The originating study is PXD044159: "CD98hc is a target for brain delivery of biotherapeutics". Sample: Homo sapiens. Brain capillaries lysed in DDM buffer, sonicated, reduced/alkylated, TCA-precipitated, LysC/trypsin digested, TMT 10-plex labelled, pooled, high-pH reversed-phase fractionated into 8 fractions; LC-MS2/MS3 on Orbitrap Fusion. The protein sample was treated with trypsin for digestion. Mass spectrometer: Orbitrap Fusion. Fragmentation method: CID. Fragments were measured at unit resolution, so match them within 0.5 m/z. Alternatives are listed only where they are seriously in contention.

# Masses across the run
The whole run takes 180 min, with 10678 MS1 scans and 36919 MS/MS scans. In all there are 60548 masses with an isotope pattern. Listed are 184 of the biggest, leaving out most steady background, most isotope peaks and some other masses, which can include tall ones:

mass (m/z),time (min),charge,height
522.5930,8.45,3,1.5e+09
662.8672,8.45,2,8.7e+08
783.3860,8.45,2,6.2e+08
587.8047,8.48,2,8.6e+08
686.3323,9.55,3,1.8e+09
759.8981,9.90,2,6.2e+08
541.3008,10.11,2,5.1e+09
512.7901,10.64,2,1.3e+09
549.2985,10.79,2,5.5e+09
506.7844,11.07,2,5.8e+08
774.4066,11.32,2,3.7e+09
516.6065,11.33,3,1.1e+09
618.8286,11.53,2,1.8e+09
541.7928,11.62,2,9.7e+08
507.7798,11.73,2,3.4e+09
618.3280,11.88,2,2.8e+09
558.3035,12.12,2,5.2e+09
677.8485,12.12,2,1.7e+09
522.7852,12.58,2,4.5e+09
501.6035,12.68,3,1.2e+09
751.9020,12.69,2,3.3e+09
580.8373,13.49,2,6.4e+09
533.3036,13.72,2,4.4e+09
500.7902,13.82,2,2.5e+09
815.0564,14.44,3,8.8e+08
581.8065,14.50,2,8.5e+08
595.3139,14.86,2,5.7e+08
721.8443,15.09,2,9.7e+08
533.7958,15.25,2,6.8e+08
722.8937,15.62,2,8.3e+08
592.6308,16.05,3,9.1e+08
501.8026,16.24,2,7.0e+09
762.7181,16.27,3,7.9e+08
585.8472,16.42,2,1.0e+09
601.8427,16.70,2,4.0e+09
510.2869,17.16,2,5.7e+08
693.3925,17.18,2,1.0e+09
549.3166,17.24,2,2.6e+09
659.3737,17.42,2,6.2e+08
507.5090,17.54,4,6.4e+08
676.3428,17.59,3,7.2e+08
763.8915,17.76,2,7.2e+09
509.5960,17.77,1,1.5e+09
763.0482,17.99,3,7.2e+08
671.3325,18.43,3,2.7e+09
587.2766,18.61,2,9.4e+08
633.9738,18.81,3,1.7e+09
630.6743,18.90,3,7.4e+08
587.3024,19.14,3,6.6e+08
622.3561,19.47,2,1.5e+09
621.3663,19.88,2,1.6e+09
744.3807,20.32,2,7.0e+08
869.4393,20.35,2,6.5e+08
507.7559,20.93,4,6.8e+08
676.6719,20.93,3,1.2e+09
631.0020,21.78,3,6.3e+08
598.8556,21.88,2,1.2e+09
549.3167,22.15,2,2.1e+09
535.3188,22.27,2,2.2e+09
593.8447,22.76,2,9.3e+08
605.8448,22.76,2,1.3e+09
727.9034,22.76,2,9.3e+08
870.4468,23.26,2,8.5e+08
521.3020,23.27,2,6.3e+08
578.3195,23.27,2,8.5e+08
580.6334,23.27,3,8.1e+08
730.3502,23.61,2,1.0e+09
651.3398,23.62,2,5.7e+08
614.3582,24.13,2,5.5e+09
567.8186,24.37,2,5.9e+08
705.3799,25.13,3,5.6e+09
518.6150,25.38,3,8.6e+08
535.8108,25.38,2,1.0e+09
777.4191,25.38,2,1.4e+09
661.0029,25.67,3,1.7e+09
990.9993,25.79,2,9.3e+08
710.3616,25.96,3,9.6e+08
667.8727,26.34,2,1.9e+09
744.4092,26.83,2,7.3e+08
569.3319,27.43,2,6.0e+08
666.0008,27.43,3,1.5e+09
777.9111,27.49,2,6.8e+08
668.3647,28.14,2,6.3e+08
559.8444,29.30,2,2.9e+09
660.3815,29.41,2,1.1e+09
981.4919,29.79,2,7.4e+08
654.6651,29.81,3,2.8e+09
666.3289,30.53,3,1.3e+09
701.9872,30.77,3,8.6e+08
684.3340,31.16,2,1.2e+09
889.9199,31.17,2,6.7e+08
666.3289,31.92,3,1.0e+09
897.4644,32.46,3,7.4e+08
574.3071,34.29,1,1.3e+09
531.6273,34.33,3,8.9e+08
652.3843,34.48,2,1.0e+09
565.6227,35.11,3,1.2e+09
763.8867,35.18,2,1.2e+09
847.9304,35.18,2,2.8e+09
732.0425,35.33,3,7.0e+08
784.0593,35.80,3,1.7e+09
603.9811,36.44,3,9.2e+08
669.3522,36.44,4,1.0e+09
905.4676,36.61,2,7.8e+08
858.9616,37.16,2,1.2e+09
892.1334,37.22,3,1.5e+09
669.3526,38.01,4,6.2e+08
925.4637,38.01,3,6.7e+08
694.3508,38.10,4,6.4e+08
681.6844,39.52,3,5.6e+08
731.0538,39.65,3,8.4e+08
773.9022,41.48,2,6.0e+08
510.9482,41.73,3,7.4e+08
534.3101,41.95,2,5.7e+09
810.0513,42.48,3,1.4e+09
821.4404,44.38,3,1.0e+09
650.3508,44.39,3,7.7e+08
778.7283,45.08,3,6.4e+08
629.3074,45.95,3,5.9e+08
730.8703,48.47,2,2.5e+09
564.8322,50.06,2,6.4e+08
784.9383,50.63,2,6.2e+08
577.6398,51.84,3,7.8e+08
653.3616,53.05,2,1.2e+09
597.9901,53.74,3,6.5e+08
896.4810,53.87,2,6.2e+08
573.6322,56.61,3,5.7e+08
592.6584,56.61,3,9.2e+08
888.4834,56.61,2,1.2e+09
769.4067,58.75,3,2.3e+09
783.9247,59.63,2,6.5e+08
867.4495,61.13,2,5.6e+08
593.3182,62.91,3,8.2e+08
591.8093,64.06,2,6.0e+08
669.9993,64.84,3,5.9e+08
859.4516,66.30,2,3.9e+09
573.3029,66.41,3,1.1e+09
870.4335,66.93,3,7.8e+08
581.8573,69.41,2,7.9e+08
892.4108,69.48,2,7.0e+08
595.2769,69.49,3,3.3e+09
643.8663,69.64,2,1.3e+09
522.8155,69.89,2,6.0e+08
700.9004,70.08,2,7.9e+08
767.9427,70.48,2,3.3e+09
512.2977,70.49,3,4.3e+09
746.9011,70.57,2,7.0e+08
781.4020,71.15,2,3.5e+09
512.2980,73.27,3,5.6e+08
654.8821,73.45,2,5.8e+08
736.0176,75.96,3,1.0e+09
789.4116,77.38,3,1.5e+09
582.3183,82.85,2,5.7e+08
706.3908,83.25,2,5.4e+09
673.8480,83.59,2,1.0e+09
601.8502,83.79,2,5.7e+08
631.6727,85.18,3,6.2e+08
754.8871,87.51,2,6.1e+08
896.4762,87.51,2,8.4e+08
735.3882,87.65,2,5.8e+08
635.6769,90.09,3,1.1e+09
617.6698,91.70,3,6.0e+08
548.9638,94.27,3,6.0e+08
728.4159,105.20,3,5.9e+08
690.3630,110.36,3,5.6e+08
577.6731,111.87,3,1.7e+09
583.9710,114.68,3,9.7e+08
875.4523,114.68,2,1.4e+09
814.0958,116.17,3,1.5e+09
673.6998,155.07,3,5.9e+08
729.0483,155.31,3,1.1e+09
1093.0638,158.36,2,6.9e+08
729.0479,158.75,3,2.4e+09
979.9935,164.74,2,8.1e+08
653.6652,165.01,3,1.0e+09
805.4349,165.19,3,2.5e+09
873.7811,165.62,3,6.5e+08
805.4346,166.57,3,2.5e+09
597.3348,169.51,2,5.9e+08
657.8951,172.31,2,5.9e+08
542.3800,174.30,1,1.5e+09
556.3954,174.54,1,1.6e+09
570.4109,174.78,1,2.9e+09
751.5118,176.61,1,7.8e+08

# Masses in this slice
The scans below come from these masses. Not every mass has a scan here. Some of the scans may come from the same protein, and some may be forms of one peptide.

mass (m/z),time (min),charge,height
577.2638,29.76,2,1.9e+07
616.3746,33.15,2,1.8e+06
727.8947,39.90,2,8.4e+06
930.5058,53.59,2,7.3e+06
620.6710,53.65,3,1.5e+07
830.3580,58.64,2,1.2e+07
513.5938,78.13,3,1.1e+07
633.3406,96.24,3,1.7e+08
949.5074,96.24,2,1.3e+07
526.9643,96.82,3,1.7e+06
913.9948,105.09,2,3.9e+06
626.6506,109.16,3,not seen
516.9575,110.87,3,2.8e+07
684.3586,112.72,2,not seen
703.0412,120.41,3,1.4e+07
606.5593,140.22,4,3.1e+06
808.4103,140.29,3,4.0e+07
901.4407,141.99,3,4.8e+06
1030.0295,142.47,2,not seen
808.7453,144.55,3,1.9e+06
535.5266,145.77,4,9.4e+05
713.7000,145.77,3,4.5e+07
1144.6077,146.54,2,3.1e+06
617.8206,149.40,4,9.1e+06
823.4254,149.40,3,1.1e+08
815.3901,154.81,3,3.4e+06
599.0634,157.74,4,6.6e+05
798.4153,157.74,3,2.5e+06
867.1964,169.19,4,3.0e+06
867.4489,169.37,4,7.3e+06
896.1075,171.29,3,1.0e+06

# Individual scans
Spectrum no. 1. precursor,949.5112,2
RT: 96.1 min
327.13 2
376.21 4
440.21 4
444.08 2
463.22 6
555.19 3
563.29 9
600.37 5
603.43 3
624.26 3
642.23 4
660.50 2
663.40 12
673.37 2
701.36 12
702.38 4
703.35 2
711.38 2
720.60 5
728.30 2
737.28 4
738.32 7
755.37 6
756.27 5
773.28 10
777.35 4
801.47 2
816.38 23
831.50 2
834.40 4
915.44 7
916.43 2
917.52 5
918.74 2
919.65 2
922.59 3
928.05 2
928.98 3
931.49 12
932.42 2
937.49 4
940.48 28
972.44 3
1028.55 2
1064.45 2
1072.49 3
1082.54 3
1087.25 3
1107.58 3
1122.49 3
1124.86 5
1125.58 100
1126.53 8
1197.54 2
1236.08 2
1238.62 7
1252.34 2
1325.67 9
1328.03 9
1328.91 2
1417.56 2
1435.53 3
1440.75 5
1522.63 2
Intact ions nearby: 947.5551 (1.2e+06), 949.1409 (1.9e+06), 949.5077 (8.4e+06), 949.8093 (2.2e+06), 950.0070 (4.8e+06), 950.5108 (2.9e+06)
Possible sequences:
* ETNLDSLPLVDTHSK[TMT6plex] (almost certain, 99%)
Protein: Vimentin (VIM, P08670)
Assignments: y8+ = 1125.58; parent-H2O++ = 940.48; y5+ = 816.38; y10++ = 663.40; y4+ = 701.36; b7+ = 773.28; y8++ = 563.29; y10+ = 1325.67; y8+ isotope = 1126.53; y6+ = 915.44; y9+ = 1238.62; b7-H2O+ = 755.37; y2+ = 463.22; y11+ = 1440.75; y3+ = 600.37; y1+ = 376.21; y12++ = 777.35; y4+ isotope = 702.38; b4-H2O+ = 440.21; y13++ = 834.40; b6-H2O+ = 642.23; y8-H2O+ = 1107.58; b5-H2O+ = 555.19; b10+ = 1082.54; b13+ = 1435.53; b11+ = 1197.54; y7+ = 1028.55; b3-H2O+ = 327.13; b10-H2O+ = 1064.45; b14+ = 1522.63; b13-H2O+ = 1417.56; y6+ isotope = 916.43

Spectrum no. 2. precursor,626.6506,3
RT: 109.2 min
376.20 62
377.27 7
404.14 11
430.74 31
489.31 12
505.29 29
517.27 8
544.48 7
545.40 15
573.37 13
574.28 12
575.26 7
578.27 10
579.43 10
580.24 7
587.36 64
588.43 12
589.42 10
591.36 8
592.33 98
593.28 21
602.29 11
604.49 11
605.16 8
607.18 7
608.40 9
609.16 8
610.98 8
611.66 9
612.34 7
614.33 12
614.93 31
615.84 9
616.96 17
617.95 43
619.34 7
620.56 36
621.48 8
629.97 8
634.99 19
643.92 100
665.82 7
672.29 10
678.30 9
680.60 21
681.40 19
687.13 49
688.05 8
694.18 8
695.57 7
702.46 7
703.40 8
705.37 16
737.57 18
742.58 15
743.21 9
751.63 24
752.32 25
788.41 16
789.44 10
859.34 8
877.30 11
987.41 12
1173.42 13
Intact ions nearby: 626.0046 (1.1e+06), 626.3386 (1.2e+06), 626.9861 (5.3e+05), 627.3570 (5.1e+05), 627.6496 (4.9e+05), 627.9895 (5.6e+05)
Possible sequences:
* RETDDLEQWISEK[TMT6plex] (almost certain, 99%)
Protein: Spectrin beta chain, erythrocytic (SPTB, P11277)
Assignments: b10++ = 643.92; y3+ = 592.33; b9++ = 587.36; y1+ = 376.20; b11++ = 687.13; parent-H2O+++ = 620.56; y2+ = 505.29; b12++ = 752.32; y3+ isotope = 593.28; y4+ = 705.37; b9+ = 1173.42; b8+ = 987.41; b9-H2O++ = 578.27; b11-H2O++ = 678.30; b7+ = 859.34; y1+ isotope = 377.27

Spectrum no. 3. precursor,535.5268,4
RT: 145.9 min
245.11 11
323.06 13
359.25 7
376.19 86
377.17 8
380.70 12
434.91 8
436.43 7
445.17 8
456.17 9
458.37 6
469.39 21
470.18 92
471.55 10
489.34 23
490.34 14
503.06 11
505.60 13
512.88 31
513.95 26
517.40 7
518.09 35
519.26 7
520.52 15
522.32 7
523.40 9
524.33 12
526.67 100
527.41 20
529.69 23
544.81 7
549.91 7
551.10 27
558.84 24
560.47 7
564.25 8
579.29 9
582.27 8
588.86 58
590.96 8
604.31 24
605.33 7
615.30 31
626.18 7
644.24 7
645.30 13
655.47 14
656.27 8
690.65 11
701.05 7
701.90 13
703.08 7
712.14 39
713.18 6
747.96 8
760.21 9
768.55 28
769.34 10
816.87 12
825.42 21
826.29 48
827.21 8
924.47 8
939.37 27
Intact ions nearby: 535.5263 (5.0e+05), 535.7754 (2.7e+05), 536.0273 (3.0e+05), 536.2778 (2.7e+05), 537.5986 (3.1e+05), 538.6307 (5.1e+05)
Possible sequences:
* M[Oxidation]QQQLDEYQELLDIK[TMT6plex] (almost certain, 99%)
Protein: Prelamin-A/C (LMNA, P02545)
Assignments: b8++ = 526.67; y1+ = 376.19; b13++ = 826.29; b11++ = 712.14; b12++ = 768.55; y3+ = 604.31; y2+ = 489.34; b10++ = 655.47; b5+ = 645.30; b13-H2O++ = 816.87; y2++ = 245.11; y9++ = 690.65; b6+ = 760.21; y1+ isotope = 377.17; y10++ = 747.96; b7++ = 445.17; b9++ = 590.96; y3+ isotope = 605.33

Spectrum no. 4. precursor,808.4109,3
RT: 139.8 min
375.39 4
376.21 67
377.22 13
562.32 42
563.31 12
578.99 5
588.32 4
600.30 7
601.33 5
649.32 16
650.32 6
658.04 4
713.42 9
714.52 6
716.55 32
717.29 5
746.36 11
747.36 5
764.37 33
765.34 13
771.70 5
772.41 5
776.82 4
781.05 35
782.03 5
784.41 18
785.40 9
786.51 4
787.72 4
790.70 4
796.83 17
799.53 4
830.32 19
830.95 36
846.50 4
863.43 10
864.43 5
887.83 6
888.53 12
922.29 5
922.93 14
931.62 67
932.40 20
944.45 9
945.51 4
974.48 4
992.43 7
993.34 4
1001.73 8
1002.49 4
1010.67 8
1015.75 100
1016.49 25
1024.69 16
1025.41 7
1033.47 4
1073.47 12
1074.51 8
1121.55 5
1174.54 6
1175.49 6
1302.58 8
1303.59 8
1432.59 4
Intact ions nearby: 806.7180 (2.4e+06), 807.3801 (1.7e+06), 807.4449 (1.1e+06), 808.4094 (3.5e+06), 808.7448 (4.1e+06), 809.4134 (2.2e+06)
Possible sequences:
* [TMT6plex]-QLELAC[Carbamidomethyl]ETQEEVDSWK[TMT6plex] (almost certain, 99%)
Protein: Dynamin-1 (DNM1, Q05193)
Assignments: b15-H2O++ = 1015.75; y1+ = 376.21; b14++ = 931.62; y2+ = 562.32; b11++ = 781.05; y4+ = 764.37; b10++ = 716.55; b12++ = 830.32; b5+ = 784.41; b15++ or y15-H2O++ = 1024.69; y3+ = 649.32; b14-H2O++ or b14-NH3++ = 922.93; y4+ isotope = 765.34; y1+ isotope = 377.22; y2+ isotope = 563.31; b7+ = 1073.47; y4-H2O+ = 746.36; y5+ = 863.43; b5+ isotope = 785.40; b4+ = 713.42; b6+ = 944.45; b9+ = 1302.58; b9+ isotope = 1303.59; b7+ isotope = 1074.51; y6+ = 992.43; b3+ = 600.30; y3+ isotope = 650.32; b8+ = 1174.54; b13++ = 887.83; y5+ isotope = 864.43; y7+ = 1121.55; y6+ isotope = 993.34; b6+ isotope = 945.51; y15++ = 1033.47; y6-H2O+ = 974.48; y5-NH3+ = 846.50

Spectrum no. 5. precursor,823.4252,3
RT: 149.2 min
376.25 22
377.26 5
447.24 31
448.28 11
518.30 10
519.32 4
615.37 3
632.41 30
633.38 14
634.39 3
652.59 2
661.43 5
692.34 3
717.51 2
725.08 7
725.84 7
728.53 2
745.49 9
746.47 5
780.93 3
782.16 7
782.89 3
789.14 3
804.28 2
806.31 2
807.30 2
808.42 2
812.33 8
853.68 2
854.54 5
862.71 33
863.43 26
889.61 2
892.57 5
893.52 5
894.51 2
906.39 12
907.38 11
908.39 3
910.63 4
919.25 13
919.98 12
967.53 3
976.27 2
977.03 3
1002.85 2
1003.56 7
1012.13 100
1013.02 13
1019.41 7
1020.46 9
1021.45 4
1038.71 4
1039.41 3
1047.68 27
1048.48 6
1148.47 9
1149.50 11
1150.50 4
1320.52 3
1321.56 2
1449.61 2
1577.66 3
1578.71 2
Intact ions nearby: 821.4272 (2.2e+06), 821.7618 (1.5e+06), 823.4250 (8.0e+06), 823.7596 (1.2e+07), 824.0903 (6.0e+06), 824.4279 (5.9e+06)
Possible sequences:
* [TMT6plex]-TDALDQFERSPSC[Carbamidomethyl]TPASK[TMT6plex] (almost certain, 99%)
Protein: Serine/threonine-protein kinase MRCK alpha (CDC42BPA, Q5VT25)
Assignments: y16++ = 1012.13; y13++ = 862.71; y1+ = 376.25; b14++ = 919.25; b8+ = 1149.50; b7+ = 1020.46; b11++ or b5+ = 745.49; y11++ = 725.08; y1+ isotope = 377.26; y6+ = 892.57; b8+ isotope = 1150.50; b7+ isotope = 1021.45

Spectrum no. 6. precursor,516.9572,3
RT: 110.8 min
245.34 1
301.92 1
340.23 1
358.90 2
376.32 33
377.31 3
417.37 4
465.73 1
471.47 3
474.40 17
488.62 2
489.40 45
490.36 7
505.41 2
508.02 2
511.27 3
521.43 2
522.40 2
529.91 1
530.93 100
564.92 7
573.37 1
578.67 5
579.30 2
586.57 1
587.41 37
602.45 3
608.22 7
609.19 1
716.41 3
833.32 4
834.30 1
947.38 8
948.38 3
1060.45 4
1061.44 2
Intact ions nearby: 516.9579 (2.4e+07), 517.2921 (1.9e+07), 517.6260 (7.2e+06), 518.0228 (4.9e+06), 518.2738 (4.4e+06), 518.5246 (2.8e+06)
Possible sequences:
* [TMT6plex]-GGGSGGGGGRMIK[TMT6plex] (more likely than not, 70%)
* [TMT6plex]-DEDSAEALLK[TMT6plex] (less likely, 10%)
More than one peptide fits the precursor and some of the fragments.
Protein: Isoform 2 of NEDD8-conjugating enzyme Ubc12 (UBE2M, P61081-2), if the peptide is right
Assignments under the best match: b11++ = 530.93; y2+ = 489.40; b12++ = 587.41; y1+ = 376.32; y7++ = 474.40; y2+ isotope = 490.36; b11+ = 1060.45; y5++ = 417.37; y2-H2O+ = 471.47; y1+ isotope = 377.31; b8+ = 716.41; parent-H2O+++ = 511.27; b8++ = 358.90; b11+ isotope = 1061.44

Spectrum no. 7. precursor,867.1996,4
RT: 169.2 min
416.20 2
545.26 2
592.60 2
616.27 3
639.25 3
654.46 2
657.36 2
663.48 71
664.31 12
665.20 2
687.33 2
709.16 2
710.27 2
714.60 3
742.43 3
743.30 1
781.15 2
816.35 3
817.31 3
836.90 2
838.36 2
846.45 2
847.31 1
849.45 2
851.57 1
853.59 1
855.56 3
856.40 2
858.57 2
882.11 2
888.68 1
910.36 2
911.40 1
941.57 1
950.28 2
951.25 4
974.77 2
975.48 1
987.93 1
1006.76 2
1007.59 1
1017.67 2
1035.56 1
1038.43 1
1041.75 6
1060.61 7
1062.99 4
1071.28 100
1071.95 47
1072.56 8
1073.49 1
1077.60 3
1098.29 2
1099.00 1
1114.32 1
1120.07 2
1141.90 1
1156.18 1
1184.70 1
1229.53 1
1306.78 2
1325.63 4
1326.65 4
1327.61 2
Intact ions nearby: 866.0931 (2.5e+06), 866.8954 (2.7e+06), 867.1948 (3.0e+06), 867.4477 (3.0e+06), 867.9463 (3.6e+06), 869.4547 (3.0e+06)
Possible sequences:
* [TMT6plex]-QAEAILSNQEYTLAHLEPPDSLEAAEAGIR (highly likely, 90%)
Protein: Spectrin beta chain, erythrocytic (SPTB, P11277)
Assignments: b17++ = 1071.28; y13++ = 663.48; y6+ = 616.27; y8+ = 816.35; b6+ = 855.56; b5+ = 742.43; y7+ = 687.33; y5+ = 545.26; b6+ isotope = 856.40; b5+ isotope = 743.30

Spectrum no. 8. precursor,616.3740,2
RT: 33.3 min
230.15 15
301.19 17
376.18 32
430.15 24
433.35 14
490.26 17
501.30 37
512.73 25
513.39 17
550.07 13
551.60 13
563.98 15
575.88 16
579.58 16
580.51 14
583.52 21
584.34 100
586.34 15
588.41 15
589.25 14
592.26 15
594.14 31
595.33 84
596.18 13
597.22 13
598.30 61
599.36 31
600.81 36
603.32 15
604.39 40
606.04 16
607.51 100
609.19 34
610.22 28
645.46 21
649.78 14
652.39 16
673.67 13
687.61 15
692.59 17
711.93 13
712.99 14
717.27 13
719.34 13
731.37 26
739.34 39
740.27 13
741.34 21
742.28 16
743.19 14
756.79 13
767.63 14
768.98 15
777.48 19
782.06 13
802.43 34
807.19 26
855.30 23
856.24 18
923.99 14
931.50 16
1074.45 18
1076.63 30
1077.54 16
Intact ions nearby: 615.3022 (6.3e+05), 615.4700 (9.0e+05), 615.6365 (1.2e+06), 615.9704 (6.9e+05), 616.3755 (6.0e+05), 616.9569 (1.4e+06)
Possible sequences:
* [TMT6plex]-AEAIQNK[TMT6plex] (highly likely, 85%)
Protein: Spectrin beta chain, erythrocytic (SPTB, P11277)
Assignments: parent-H2O++ = 607.51; b3+ = 501.30; y5+ = 802.43; y1+ = 376.18; y4+ = 731.37; b2+ = 430.15; b1+ = 301.19; y2+ = 490.26; y6+ = 931.50; a4+ = 586.34

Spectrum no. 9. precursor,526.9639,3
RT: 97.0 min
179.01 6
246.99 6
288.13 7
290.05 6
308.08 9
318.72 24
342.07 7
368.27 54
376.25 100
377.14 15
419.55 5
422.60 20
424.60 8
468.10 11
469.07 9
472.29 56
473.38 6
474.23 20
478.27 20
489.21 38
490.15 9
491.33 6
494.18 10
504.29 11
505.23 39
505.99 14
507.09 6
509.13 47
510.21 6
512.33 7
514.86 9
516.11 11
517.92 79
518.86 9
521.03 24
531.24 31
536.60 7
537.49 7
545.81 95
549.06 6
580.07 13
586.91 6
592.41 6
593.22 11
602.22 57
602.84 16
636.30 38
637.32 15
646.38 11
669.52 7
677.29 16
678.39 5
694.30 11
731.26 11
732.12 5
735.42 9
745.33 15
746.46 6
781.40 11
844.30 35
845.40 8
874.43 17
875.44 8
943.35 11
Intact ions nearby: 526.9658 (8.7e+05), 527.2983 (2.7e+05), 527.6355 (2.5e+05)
Possible sequences:
* [TMT6plex]-DEEGAIVM[Oxidation]LK[TMT6plex] (almost certain, 99%)
Protein: Spectrin beta chain, erythrocytic (SPTB, P11277)
Assignments: y1+ = 376.25; b8++ = 545.81; b9++ = 602.22; b7++ = 472.29; y4++ = 368.27; y2+ = 489.21; y3+ = 636.30; b6+ = 844.30; parent-H2O+++ = 521.03; y3++ = 318.72; b6++ = 422.60; b2+ = 474.23; y1+ isotope = 377.14; y3+ isotope = 637.32; b9-H2O++ = 593.22; b5+ = 731.26; b7+ = 943.35; y4+ = 735.42; y2+ isotope = 490.15; y5++ = 424.60; b6+ isotope = 845.40; b5+ isotope = 732.12

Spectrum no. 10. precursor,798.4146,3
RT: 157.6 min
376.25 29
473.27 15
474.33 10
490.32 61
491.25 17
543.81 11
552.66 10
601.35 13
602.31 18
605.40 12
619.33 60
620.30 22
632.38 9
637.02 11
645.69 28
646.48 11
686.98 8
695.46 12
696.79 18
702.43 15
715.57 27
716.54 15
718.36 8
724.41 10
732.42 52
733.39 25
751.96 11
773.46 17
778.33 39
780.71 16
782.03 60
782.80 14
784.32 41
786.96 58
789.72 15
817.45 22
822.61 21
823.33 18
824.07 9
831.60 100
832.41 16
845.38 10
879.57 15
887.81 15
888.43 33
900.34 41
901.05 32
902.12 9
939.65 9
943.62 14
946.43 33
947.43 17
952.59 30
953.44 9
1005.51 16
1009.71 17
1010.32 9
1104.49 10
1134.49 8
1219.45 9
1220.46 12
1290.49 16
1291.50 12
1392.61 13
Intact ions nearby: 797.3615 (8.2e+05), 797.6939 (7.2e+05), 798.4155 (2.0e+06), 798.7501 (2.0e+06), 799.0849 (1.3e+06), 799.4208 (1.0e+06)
Possible sequences:
* [TMT6plex]-LDLMDEGTDAR[Deamidated]DVLENK[TMT6plex] (highly likely, 85%)
Protein: Dynamin-1 (DNM1, Q05193) (or a close relative)
Assignments: b13++ or y5+ = 831.60; y2+ = 490.32; y3+ = 619.33; b12++ = 782.03; y4+ = 732.42; b14++ = 888.43; b6+ or y6+ = 946.43; b15++ = 952.59; y1+ = 376.25; b10++ or y9++ = 645.69; y4+ isotope = 733.39; y3+ isotope = 620.30; b5+ = 817.45; b13-H2O++ = 822.61; b16++ = 1009.71; y2+ isotope = 491.25; b10+ = 1290.49; b4+ = 702.43; y2-NH3+ = 473.27; b15-H2O++ = 943.62; y3-H2O+ or b9-H2O++ = 601.35; b10+ isotope = 1291.50; y11++ or b11++ = 724.41; b8+ = 1104.49; b9+ = 1219.45; y10-H2O++ = 686.98

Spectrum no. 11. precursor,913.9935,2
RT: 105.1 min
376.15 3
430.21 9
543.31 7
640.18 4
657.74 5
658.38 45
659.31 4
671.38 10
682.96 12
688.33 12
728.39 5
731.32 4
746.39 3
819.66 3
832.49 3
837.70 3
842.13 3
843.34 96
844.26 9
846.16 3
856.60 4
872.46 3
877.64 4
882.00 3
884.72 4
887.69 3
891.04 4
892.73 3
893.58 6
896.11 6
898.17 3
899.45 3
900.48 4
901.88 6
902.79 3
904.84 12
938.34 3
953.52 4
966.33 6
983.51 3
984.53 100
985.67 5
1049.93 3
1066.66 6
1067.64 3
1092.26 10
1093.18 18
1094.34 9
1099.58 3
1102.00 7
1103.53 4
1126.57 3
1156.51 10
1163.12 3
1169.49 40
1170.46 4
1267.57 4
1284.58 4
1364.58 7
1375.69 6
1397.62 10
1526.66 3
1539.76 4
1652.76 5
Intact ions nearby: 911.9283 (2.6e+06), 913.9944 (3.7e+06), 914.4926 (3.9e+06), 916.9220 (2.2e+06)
Possible sequences:
* [TMT6plex]-AELQGDGPGDASLVLR (almost certain, 99%)
Protein: Hyaluronan and proteoglycan link protein 4 (HAPLN4, Q86UW8)
Assignments: y10+ = 984.53; b6+ = 843.34; y6+ = 658.38; b10+ = 1169.49; parent-H2O++ = 904.84; y14+ = 1397.62; b4+ = 671.38; y12+ = 1156.51; b2+ = 430.21; b6+ isotope = 844.26; b3+ = 543.31; b15+ = 1652.76; y10+ isotope = 985.67; b5+ = 728.39; b14+ = 1539.76; b7+ = 900.48; b10+ isotope = 1170.46; y13-NH3+ = 1267.57; y13+ = 1284.58; y6+ isotope = 659.31; a7+ = 872.46; y15+ = 1526.66; y11+ = 1099.58

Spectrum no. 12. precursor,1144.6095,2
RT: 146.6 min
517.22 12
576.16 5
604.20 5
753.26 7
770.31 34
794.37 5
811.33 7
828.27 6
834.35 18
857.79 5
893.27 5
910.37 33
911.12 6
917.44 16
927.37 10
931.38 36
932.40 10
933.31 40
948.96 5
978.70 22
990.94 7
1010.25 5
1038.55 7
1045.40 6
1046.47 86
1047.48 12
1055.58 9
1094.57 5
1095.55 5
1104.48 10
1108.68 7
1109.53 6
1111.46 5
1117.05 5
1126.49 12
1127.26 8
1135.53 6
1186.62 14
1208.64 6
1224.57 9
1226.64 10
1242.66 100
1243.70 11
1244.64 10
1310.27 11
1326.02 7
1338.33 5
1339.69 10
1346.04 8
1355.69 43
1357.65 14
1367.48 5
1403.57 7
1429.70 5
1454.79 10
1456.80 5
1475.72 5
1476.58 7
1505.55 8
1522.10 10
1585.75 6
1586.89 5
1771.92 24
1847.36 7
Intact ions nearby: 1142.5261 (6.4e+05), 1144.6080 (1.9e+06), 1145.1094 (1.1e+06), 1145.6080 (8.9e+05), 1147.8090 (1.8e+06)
Possible sequences:
* [TMT6plex]-DGDSVMVLPTIPEEEAK[TMT6plex] (almost certain, 99%)
Protein: Peroxiredoxin-6 (PRDX6, P30041)
Assignments: y9+ = 1242.66; b8+ = 1046.47; y10+ = 1355.69; b7+ = 933.31; y6+ = 931.38; y14+ = 1771.92; b6+ or y5+ = 834.35; b11+ = 1357.65; b9-NH3+ = 1126.49; b3+ = 517.22; b8+ isotope = 1047.48; y9+ isotope = 1243.70; b10-H2O+ = 1226.64; y11+ = 1454.79; y6+ isotope = 932.40; b11-H2O+ = 1339.69; y9-H2O+ = 1224.57; y12+ = 1585.75; parent-H2O++ = 1135.53; b4+ = 604.20; y12+ isotope = 1586.89

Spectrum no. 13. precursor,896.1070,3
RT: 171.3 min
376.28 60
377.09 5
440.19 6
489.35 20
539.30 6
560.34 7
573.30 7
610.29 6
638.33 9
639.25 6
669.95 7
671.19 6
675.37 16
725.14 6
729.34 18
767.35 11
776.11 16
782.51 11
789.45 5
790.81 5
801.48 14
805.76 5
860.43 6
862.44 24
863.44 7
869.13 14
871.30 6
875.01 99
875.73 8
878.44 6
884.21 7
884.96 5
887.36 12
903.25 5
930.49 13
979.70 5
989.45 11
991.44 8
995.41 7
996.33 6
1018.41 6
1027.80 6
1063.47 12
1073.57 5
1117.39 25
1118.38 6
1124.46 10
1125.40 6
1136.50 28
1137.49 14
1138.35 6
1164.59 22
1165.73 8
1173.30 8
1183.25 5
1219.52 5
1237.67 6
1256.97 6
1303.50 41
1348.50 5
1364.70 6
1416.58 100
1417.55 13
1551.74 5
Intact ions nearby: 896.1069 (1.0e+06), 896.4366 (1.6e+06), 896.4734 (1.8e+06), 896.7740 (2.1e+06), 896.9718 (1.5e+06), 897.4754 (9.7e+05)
Possible sequences:
* [TMT6plex]-WLAEMEM[Oxidation]PDTLEDLEVVQHR (highly likely, 95%)
Protein: Spectrin beta chain, erythrocytic (SPTB, P11277)
Assignments: b7+ = 1136.50; y7-H2O+ = 862.44; b4+ = 729.34; y13++ = 776.11; b7+ isotope = 1137.49; y6+ = 767.35; b6+ = 989.45; y9+ = 1124.46; y5+ = 638.33; y8+ = 995.41; y11++ = 669.95; y9+ isotope = 1125.40; y3+ = 440.19; y4+ = 539.30; b5+ = 860.43; y10+ = 1237.67; b9+ = 1348.50; y16++ = 979.70

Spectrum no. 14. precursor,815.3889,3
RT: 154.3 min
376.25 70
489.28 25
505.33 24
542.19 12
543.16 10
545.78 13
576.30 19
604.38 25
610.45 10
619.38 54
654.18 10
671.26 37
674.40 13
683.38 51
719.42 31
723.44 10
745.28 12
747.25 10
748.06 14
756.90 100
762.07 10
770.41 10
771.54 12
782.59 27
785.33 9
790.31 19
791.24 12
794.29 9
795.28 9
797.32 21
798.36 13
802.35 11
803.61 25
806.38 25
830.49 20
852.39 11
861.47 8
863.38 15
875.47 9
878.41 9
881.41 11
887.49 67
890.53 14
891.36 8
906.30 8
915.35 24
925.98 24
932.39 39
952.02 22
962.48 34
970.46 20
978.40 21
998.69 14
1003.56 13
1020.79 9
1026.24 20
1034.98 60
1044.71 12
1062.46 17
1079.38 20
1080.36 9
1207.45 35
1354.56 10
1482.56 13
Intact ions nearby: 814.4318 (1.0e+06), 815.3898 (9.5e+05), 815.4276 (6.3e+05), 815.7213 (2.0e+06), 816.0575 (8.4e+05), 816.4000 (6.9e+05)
Possible sequences:
* NLQDAENFFQFQGDADDLK[TMT6plex] (almost certain, 99%)
Protein: Spectrin beta chain, erythrocytic (SPTB, P11277)
Assignments: y11++ = 756.90; y1+ = 376.25; y13++ = 887.49; b18++ = 1034.98; y9++ = 619.38; y10++ = 683.38; b8+ = 932.39; b6+ = 671.26; b10+ = 1207.45; y7+ = 962.48; y4+ = 719.42; y3+ = 604.38; y2+ = 489.28; b8-NH3+ = 915.35; y14++ = 952.02; b17++ or y15-H2O++ = 978.40; b9+ = 1079.38; y12++ = 830.49; y5+ = 790.31; b15++ = 863.38; b12+ = 1482.56; y8++ = 545.78; b5+ = 542.19; y5+ isotope = 791.24; b11+ = 1354.56; y9-H2O++ = 610.45; b13++ = 770.41; b9+ isotope = 1080.36; b7+ = 785.33

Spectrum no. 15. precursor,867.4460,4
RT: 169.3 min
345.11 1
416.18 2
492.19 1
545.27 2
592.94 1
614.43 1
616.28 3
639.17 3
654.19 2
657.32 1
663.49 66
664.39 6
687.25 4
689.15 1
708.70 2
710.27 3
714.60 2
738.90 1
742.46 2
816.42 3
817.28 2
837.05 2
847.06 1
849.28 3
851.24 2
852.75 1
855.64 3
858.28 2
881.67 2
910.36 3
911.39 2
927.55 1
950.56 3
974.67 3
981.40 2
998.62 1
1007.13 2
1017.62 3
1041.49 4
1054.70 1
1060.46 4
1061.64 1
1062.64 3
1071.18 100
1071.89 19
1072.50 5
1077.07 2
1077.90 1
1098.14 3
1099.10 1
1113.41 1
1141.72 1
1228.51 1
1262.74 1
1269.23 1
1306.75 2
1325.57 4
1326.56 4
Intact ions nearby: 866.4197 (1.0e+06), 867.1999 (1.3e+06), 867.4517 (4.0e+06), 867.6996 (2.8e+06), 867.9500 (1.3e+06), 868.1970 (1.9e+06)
Possible sequences:
* [TMT6plex]-QAEAILSNQEYTLAHLEPPDSLEAAEAGIR via the M+1 peak (more likely than not, 70%)
* [TMT6plex]-QAEAILSN[Deamidated]QEYTLAHLEPPDSLEAAEAGIR (less likely, 5%)
The extra dalton could be deamidation or an isotope peak.
Protein: Spectrin beta chain, erythrocytic (SPTB, P11277), if the peptide is right
Assignments under the best match: b17++ = 1071.18; y13++ = 663.49; y13+ = 1325.57; y13+ isotope = 1326.56; y7+ = 687.25; y6+ = 616.28; y8+ = 816.42; y4+ = 416.18; y20++ = 1077.07; y5+ = 545.27; b5+ = 742.46; y8+ isotope = 817.28

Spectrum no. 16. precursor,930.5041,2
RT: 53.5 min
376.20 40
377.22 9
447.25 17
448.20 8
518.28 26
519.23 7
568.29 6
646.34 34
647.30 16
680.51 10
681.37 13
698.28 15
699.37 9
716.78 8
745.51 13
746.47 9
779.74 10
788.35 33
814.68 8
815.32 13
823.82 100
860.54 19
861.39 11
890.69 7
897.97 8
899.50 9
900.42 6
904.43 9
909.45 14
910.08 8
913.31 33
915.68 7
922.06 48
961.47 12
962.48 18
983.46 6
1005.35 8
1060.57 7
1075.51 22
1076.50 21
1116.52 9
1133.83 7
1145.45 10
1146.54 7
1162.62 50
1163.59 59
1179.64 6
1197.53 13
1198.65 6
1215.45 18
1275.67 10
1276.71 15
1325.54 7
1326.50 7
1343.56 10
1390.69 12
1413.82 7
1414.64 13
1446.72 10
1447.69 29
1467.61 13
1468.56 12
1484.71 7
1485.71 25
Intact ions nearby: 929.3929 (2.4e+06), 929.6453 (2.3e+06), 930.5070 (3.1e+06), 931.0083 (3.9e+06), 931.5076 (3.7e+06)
Possible sequences:
* TIAQGNLSNTDVQAAK[TMT6plex] (almost certain, 99%)
Protein: Cytochrome b-c1 complex subunit 2, mitochondrial (UQCRC2, P22695)
Assignments: y14++ = 823.82; y9+ = 1162.62; y1+ = 376.20; y4+ = 646.34; y13++ = 788.35; y3+ = 518.28; y8+ = 1075.51; y6+ = 860.54; y2+ = 447.25; y4+ isotope = 647.30; b7+ = 698.28; b7-NH3+ = 681.37; y5+ = 745.51; b15-NH3+ = 1467.61; b12-NH3+ = 1197.53; y7+ = 961.47; b15-NH3+ isotope = 1468.56; y6+ isotope = 861.39; y12+ = 1446.72; y10+ = 1275.67; b9+ = 899.50; y1+ isotope = 377.22; b13-NH3+ isotope = 1326.50; b13-NH3+ = 1325.54; b14+ = 1413.82; b15+ = 1484.71; y3+ isotope = 519.23; b6-NH3+ = 568.29; b12-NH3+ isotope = 1198.65; b10-NH3+ = 983.46; b9+ isotope = 900.42

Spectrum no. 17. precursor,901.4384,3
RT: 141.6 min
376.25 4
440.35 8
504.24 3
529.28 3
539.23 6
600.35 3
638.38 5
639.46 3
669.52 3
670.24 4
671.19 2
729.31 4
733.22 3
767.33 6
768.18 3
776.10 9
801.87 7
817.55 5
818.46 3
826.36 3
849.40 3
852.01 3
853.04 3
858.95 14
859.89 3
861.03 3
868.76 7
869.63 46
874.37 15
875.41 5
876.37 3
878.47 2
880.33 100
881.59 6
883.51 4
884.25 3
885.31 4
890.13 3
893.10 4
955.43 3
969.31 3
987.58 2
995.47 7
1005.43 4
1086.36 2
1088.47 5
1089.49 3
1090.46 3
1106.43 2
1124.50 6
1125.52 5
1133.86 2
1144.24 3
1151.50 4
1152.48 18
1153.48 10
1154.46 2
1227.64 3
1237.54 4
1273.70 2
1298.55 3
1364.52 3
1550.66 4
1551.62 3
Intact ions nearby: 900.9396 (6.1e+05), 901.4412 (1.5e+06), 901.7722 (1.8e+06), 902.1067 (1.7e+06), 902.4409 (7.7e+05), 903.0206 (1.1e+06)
Relative to scan 13, this peptide measures about 15.99 Da heavier. Recurring here: scan 13's b4+, y4+, y5+, y6+, y8+, y9+, y10+ and y13++. Shifted by that mass: that scan's b6+ to 1005.43, b7+ to 1152.48, b9+ to 1364.52.
Possible sequences:
* [TMT6plex]-WLAEM[Oxidation]EM[Oxidation]PDTLEDLEVVQHR (almost certain, 99%)
Protein: Spectrin beta chain, erythrocytic (SPTB, P11277)
Assignments: y7+ = 880.33; b7+ = 1152.48; b7+ isotope = 1153.48; y13++ = 776.10; y8+ = 995.47; y4+ = 539.23; y9+ = 1124.50; y6+ = 767.33; y5+ = 638.38; y9+ isotope = 1125.52; b6+ = 1005.43; y13+ = 1550.66; b4+ = 729.31; y10+ = 1237.54; y6+ isotope = 768.18; b3+ = 600.35; y13+ isotope = 1551.62; b9+ = 1364.52; y14++ = 849.40; b2+ = 529.28; b10++ = 733.22

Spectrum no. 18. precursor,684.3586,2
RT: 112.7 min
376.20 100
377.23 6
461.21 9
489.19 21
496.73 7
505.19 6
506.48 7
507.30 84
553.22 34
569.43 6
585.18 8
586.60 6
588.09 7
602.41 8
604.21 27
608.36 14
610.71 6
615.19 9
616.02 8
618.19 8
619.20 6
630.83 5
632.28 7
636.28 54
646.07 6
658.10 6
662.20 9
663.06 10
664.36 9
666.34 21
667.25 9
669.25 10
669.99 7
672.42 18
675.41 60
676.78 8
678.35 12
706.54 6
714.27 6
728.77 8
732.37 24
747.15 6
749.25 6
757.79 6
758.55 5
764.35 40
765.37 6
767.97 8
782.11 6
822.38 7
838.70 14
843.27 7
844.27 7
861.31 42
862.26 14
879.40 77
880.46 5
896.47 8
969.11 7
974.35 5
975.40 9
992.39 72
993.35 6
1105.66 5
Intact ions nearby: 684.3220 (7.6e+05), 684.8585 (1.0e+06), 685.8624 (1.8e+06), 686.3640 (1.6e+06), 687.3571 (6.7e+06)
Possible sequences:
* FDILDQEMK[TMT6plex] (almost certain, 99%)
Protein: Spectrin beta chain, erythrocytic (SPTB, P11277)
Assignments: y1+ = 376.20; y2+ = 507.30; y5+ = 879.40; y6+ or b8+ = 992.39; parent-H2O++ = 675.41; y3+ = 636.28; b7+ = 861.31; y4+ = 764.35; y7++ = 553.22; b5+ = 604.21; b6+ = 732.37; b4+ or y2-H2O+ = 489.19; b7+ isotope = 862.26; a4+ = 461.21; b8-NH3+ or y6-NH3+ = 975.40; y3-H2O+ = 618.19; b7-NH3+ = 844.27; b7-H2O+ = 843.27; b6-H2O+ = 714.27; y4+ isotope = 765.37; y1+ isotope = 377.23; y5+ isotope = 880.46; y7+ = 1105.66; b8-H2O+ = 974.35

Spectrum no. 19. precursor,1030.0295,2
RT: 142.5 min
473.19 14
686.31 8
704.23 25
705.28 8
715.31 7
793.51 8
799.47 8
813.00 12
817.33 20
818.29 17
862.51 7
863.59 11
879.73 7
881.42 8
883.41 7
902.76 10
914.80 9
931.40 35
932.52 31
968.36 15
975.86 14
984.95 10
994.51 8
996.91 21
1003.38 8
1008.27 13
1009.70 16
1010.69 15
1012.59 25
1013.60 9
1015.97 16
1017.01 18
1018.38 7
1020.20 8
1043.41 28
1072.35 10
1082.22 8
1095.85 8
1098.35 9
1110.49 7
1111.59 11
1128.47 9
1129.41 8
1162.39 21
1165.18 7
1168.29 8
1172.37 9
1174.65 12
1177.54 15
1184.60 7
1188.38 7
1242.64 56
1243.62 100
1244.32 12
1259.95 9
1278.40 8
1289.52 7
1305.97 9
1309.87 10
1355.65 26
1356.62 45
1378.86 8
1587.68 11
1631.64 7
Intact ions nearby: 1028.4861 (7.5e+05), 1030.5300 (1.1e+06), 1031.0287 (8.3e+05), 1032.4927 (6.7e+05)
Against scan 12, this peptide measures about 229.16 Da lighter. Recurring here: that scan's y6+, y9+ and y10+. Shifted by that mass: that scan's b7+ to 704.23, b8+ to 817.33, b11+ to 1128.47.
Possible sequences:
* DGDSVMVLPTIPEEEAK[TMT6plex] (highly likely, 90%)
Protein: Peroxiredoxin-6 (PRDX6, P30041)
Assignments: y9+ = 1242.64; y6+ = 931.40; y10+ = 1355.65; b7+ = 704.23; b8+ = 817.33; b11+ = 1128.47; b7-H2O+ = 686.31; b11+ isotope = 1129.41; y12++ = 793.51; b11-H2O+ = 1110.49

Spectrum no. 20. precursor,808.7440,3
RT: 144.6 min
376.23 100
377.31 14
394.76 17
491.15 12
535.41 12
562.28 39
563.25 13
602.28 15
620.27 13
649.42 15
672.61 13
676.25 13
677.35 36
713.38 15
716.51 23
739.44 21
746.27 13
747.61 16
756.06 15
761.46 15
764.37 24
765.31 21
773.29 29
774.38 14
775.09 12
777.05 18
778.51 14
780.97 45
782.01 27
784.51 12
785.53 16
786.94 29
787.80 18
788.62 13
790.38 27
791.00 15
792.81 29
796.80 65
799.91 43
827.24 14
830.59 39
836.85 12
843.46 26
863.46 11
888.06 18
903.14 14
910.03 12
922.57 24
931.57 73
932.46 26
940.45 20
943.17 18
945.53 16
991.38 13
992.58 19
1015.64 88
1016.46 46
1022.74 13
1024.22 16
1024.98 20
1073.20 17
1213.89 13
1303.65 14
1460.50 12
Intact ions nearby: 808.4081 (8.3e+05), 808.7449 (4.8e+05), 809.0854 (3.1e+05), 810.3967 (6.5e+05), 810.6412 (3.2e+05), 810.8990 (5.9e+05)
Possible sequences:
* [TMT6plex]-QLELAC[Carbamidomethyl]ETQEEVDSWK[TMT6plex] via the M+1 peak (highly likely, 90%)
Protein: Dynamin-1 (DNM1, Q05193)
Assignments: y1+ = 376.23; b15-H2O++ = 1015.64; b14++ = 931.57; b11++ = 780.97; y2+ = 562.28; b12++ = 830.59; b14-H2O++ = 922.57; y4+ = 764.37; b10++ = 716.51; y6+ = 992.58; b13++ = 888.06; b4+ = 713.38; y3+ = 649.42; y1+ isotope = 377.31; y2+ isotope = 563.25; y4-H2O+ = 746.27; y9++ = 676.25; b5+ = 784.51; y5+ = 863.46

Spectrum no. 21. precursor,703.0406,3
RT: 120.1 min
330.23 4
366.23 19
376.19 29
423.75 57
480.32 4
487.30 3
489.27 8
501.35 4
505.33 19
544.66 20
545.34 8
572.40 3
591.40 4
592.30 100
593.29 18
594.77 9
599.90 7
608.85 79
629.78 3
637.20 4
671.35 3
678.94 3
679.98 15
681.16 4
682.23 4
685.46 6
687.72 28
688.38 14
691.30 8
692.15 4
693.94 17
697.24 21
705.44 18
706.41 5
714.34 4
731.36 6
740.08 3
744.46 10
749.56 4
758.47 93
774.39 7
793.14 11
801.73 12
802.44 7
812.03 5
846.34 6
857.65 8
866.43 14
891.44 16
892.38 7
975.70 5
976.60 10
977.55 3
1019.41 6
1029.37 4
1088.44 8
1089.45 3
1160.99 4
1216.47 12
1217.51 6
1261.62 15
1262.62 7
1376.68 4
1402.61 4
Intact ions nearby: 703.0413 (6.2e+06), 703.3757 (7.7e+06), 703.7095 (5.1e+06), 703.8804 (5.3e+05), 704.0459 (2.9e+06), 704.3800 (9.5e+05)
Compared with scan 2, this peptide measures about 229.17 Da heavier. Shared peaks include scan 2's y1+, y2+, y3+ and y4+. Shifted by that mass, divided by the ion's charge: that scan's b7+ to 1088.44, b8+ to 1216.47, b9+ to 1402.61, b10++ to 758.47, b11++ to 801.73.
Possible sequences:
* [TMT6plex]-RETDDLEQWISEK[TMT6plex] (almost certain, 99%)
Protein: Spectrin beta chain, erythrocytic (SPTB, P11277)
Assignments: y3+ = 592.30; b10++ = 758.47; b8++ = 608.85; b5++ = 423.75; y1+ = 376.19; parent-H2O+++ = 697.24; b7++ = 544.66; b4++ = 366.23; y2+ = 505.33; y4+ = 705.44; y3+ isotope = 593.29; y5+ = 891.44; y9-H2O++ = 679.98; y8+ = 1261.62; b12++ = 866.43; y4-NH3+ = 688.38; b8+ = 1216.47; b11++ = 801.73; b11-H2O++ or b11-NH3++ = 793.14; b7+ = 1088.44; y5+ isotope = 892.38; y8+ isotope = 1262.62; b8+ isotope = 1217.51; y6+ = 1019.41; b4+ = 731.36; b5+ = 846.34; y4+ isotope = 706.41; y9+ = 1376.68; y6-H2O++ = 501.35; b9+ = 1402.61; b6++ = 480.32; b4-NH3+ = 714.34; b7+ isotope = 1089.45

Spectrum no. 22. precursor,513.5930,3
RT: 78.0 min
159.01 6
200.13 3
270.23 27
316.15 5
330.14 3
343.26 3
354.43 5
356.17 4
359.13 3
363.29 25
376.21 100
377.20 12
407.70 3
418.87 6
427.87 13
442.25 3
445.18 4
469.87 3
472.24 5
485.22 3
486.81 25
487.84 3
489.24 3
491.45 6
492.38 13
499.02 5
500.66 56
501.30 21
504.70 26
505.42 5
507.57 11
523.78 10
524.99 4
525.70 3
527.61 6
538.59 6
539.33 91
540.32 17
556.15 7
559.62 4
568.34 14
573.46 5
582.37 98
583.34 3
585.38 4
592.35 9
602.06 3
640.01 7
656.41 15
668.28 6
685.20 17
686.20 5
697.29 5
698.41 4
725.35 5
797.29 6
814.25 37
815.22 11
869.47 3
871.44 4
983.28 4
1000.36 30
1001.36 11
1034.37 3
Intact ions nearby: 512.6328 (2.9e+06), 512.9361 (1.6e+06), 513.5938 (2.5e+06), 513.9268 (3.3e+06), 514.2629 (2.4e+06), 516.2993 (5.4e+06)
Possible sequences:
* NLQEAEEWYK[TMT6plex] (almost certain, 99%)
Protein: Vimentin (VIM, P08670) (or a close relative)
Assignments: y1+ = 376.21; b9++ = 582.37; y2+ = 539.33; b8++ = 500.66; b7+ = 814.25; b8+ = 1000.36; y3++ = 363.29; y2+ isotope = 540.32; b6+ = 685.20; y8++ = 656.41; y4++ = 427.87; y5++ = 492.38; y1+ isotope = 377.20; b7+ isotope = 815.22; parent-H2O+++ = 507.57; b8+ isotope = 1001.36; y7++ = 592.35; b5+ = 556.15; W immonium = 159.01; b7-NH3+ = 797.29; y6++ = 527.61; y3+ = 725.35; b6+ isotope = 686.20; b3+ = 356.17; b4+ = 485.22; y1-NH3+ = 359.13; b7++ = 407.70; a2+ = 200.13; b6++ = 343.26

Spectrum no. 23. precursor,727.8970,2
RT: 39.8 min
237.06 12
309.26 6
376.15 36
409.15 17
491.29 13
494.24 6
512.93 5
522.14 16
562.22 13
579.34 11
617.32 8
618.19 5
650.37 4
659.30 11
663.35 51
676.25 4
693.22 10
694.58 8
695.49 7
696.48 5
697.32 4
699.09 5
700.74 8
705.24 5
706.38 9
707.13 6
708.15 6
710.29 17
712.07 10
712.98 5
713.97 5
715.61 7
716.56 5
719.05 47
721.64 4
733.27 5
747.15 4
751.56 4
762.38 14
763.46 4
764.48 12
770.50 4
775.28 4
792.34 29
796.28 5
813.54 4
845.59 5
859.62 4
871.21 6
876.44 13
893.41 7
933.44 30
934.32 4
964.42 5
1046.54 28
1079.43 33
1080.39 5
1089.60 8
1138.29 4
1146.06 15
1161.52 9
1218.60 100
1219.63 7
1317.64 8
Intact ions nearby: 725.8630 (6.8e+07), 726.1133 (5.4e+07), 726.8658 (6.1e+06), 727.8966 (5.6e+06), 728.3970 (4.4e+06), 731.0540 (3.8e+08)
Possible sequences:
* HVGDLGNVTADK[TMT6plex] (almost certain, 99%)
Protein: Superoxide dismutase [Cu-Zn] (SOD1, P00441)
Assignments: y10+ = 1218.60; y4+ = 663.35; parent-H2O++ = 719.05; y1+ = 376.15; b11+ = 1079.43; y7+ = 933.44; b8+ = 792.34; y8+ = 1046.54; b4+ = 409.15; b5+ = 522.14; y5+ = 762.38; y3+ = 562.22; y6+ = 876.44; y2+ = 491.29; b2+ = 237.06; b6+ = 579.34; y11++ = 659.30; b7+ = 693.22; y9+ = 1161.52; y11+ = 1317.64; y10+ isotope = 1219.63; b9+ = 893.41; a5+ = 494.24; b10+ = 964.42; b11+ isotope = 1080.39; b7-NH3+ = 676.25; y7+ isotope = 934.32; b8-NH3+ = 775.28; y5+ isotope = 763.46

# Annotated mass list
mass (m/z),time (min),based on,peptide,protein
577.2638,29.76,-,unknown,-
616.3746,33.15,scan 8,[TMT6plex]-AEAIQNK[TMT6plex],SPTB
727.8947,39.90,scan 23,HVGDLGNVTADK[TMT6plex],SOD1
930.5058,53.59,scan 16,TIAQGNLSNTDVQAAK[TMT6plex],UQCRC2
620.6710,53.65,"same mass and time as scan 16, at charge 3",TIAQGNLSNTDVQAAK[TMT6plex],UQCRC2
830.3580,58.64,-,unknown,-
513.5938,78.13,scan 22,NLQEAEEWYK[TMT6plex],VIM (or a close relative)
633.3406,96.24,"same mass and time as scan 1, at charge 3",ETNLDSLPLVDTHSK[TMT6plex],VIM
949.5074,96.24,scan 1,ETNLDSLPLVDTHSK[TMT6plex],VIM
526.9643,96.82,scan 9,[TMT6plex]-DEEGAIVM[Oxidation]LK[TMT6plex],SPTB
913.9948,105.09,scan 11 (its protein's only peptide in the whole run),[TMT6plex]-AELQGDGPGDASLVLR,HAPLN4 (rests on one peptide)
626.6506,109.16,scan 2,RETDDLEQWISEK[TMT6plex],SPTB
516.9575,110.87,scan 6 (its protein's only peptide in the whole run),[TMT6plex]-GGGSGGGGGRMIK[TMT6plex] (uncertain),"UBE2M, if the peptide is right (rests on one peptide)"
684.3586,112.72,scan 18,FDILDQEMK[TMT6plex],SPTB
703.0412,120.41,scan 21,[TMT6plex]-RETDDLEQWISEK[TMT6plex],SPTB
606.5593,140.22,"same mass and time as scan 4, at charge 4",[TMT6plex]-QLELAC[Carbamidomethyl]ETQEEVDSWK[TMT6plex],DNM1
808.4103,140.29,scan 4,[TMT6plex]-QLELAC[Carbamidomethyl]ETQEEVDSWK[TMT6plex],DNM1
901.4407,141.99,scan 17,[TMT6plex]-WLAEM[Oxidation]EM[Oxidation]PDTLEDLEVVQHR,SPTB
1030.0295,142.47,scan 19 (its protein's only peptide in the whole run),DGDSVMVLPTIPEEEAK[TMT6plex],PRDX6 (rests on one peptide)
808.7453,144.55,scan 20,[TMT6plex]-QLELAC[Carbamidomethyl]ETQEEVDSWK[TMT6plex] via the M+1 peak,DNM1
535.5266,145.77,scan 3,M[Oxidation]QQQLDEYQELLDIK[TMT6plex],LMNA
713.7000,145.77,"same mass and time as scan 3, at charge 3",M[Oxidation]QQQLDEYQELLDIK[TMT6plex],LMNA
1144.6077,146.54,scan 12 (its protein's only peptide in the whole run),[TMT6plex]-DGDSVMVLPTIPEEEAK[TMT6plex],PRDX6 (rests on one peptide)
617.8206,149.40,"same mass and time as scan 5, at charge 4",[TMT6plex]-TDALDQFERSPSC[Carbamidomethyl]TPASK[TMT6plex],CDC42BPA
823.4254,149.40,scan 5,[TMT6plex]-TDALDQFERSPSC[Carbamidomethyl]TPASK[TMT6plex],CDC42BPA
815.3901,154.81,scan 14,NLQDAENFFQFQGDADDLK[TMT6plex],SPTB
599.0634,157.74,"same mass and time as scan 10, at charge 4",[TMT6plex]-LDLMDEGTDAR[Deamidated]DVLENK[TMT6plex],DNM1 (or a close relative)
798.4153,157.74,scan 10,[TMT6plex]-LDLMDEGTDAR[Deamidated]DVLENK[TMT6plex],DNM1 (or a close relative)
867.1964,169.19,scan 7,[TMT6plex]-QAEAILSNQEYTLAHLEPPDSLEAAEAGIR,SPTB
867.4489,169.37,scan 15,[TMT6plex]-QAEAILSNQEYTLAHLEPPDSLEAAEAGIR via the M+1 peak (uncertain),"SPTB, if the peptide is right"
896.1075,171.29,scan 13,[TMT6plex]-WLAEMEM[Oxidation]PDTLEDLEVVQHR,SPTB

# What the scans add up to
- Scans 1 and 22: 2 peptides of Vimentin (VIM, P08670). These scans cover residues 283-292 and 425-439 of its 466 residues. 1 of the peptides could also come from a close relative.
- Scans 2, 7, 8, 9, 13, 14, 17, 18 and 21: 7 peptides of Spectrin beta chain, erythrocytic (SPTB, P11277). These scans cover residues 738-756, 870-898, 1179-1208, 1615-1624, 1697-1709 and 1871-1877 of its 2137 residues. Scan 15 may belong here too.
- Scans 4, 10 and 20: 2 peptides of Dynamin-1 (DNM1, Q05193). These scans cover residues 207-223 and 602-617 of its 864 residues. 1 of the peptides could also come from a close relative.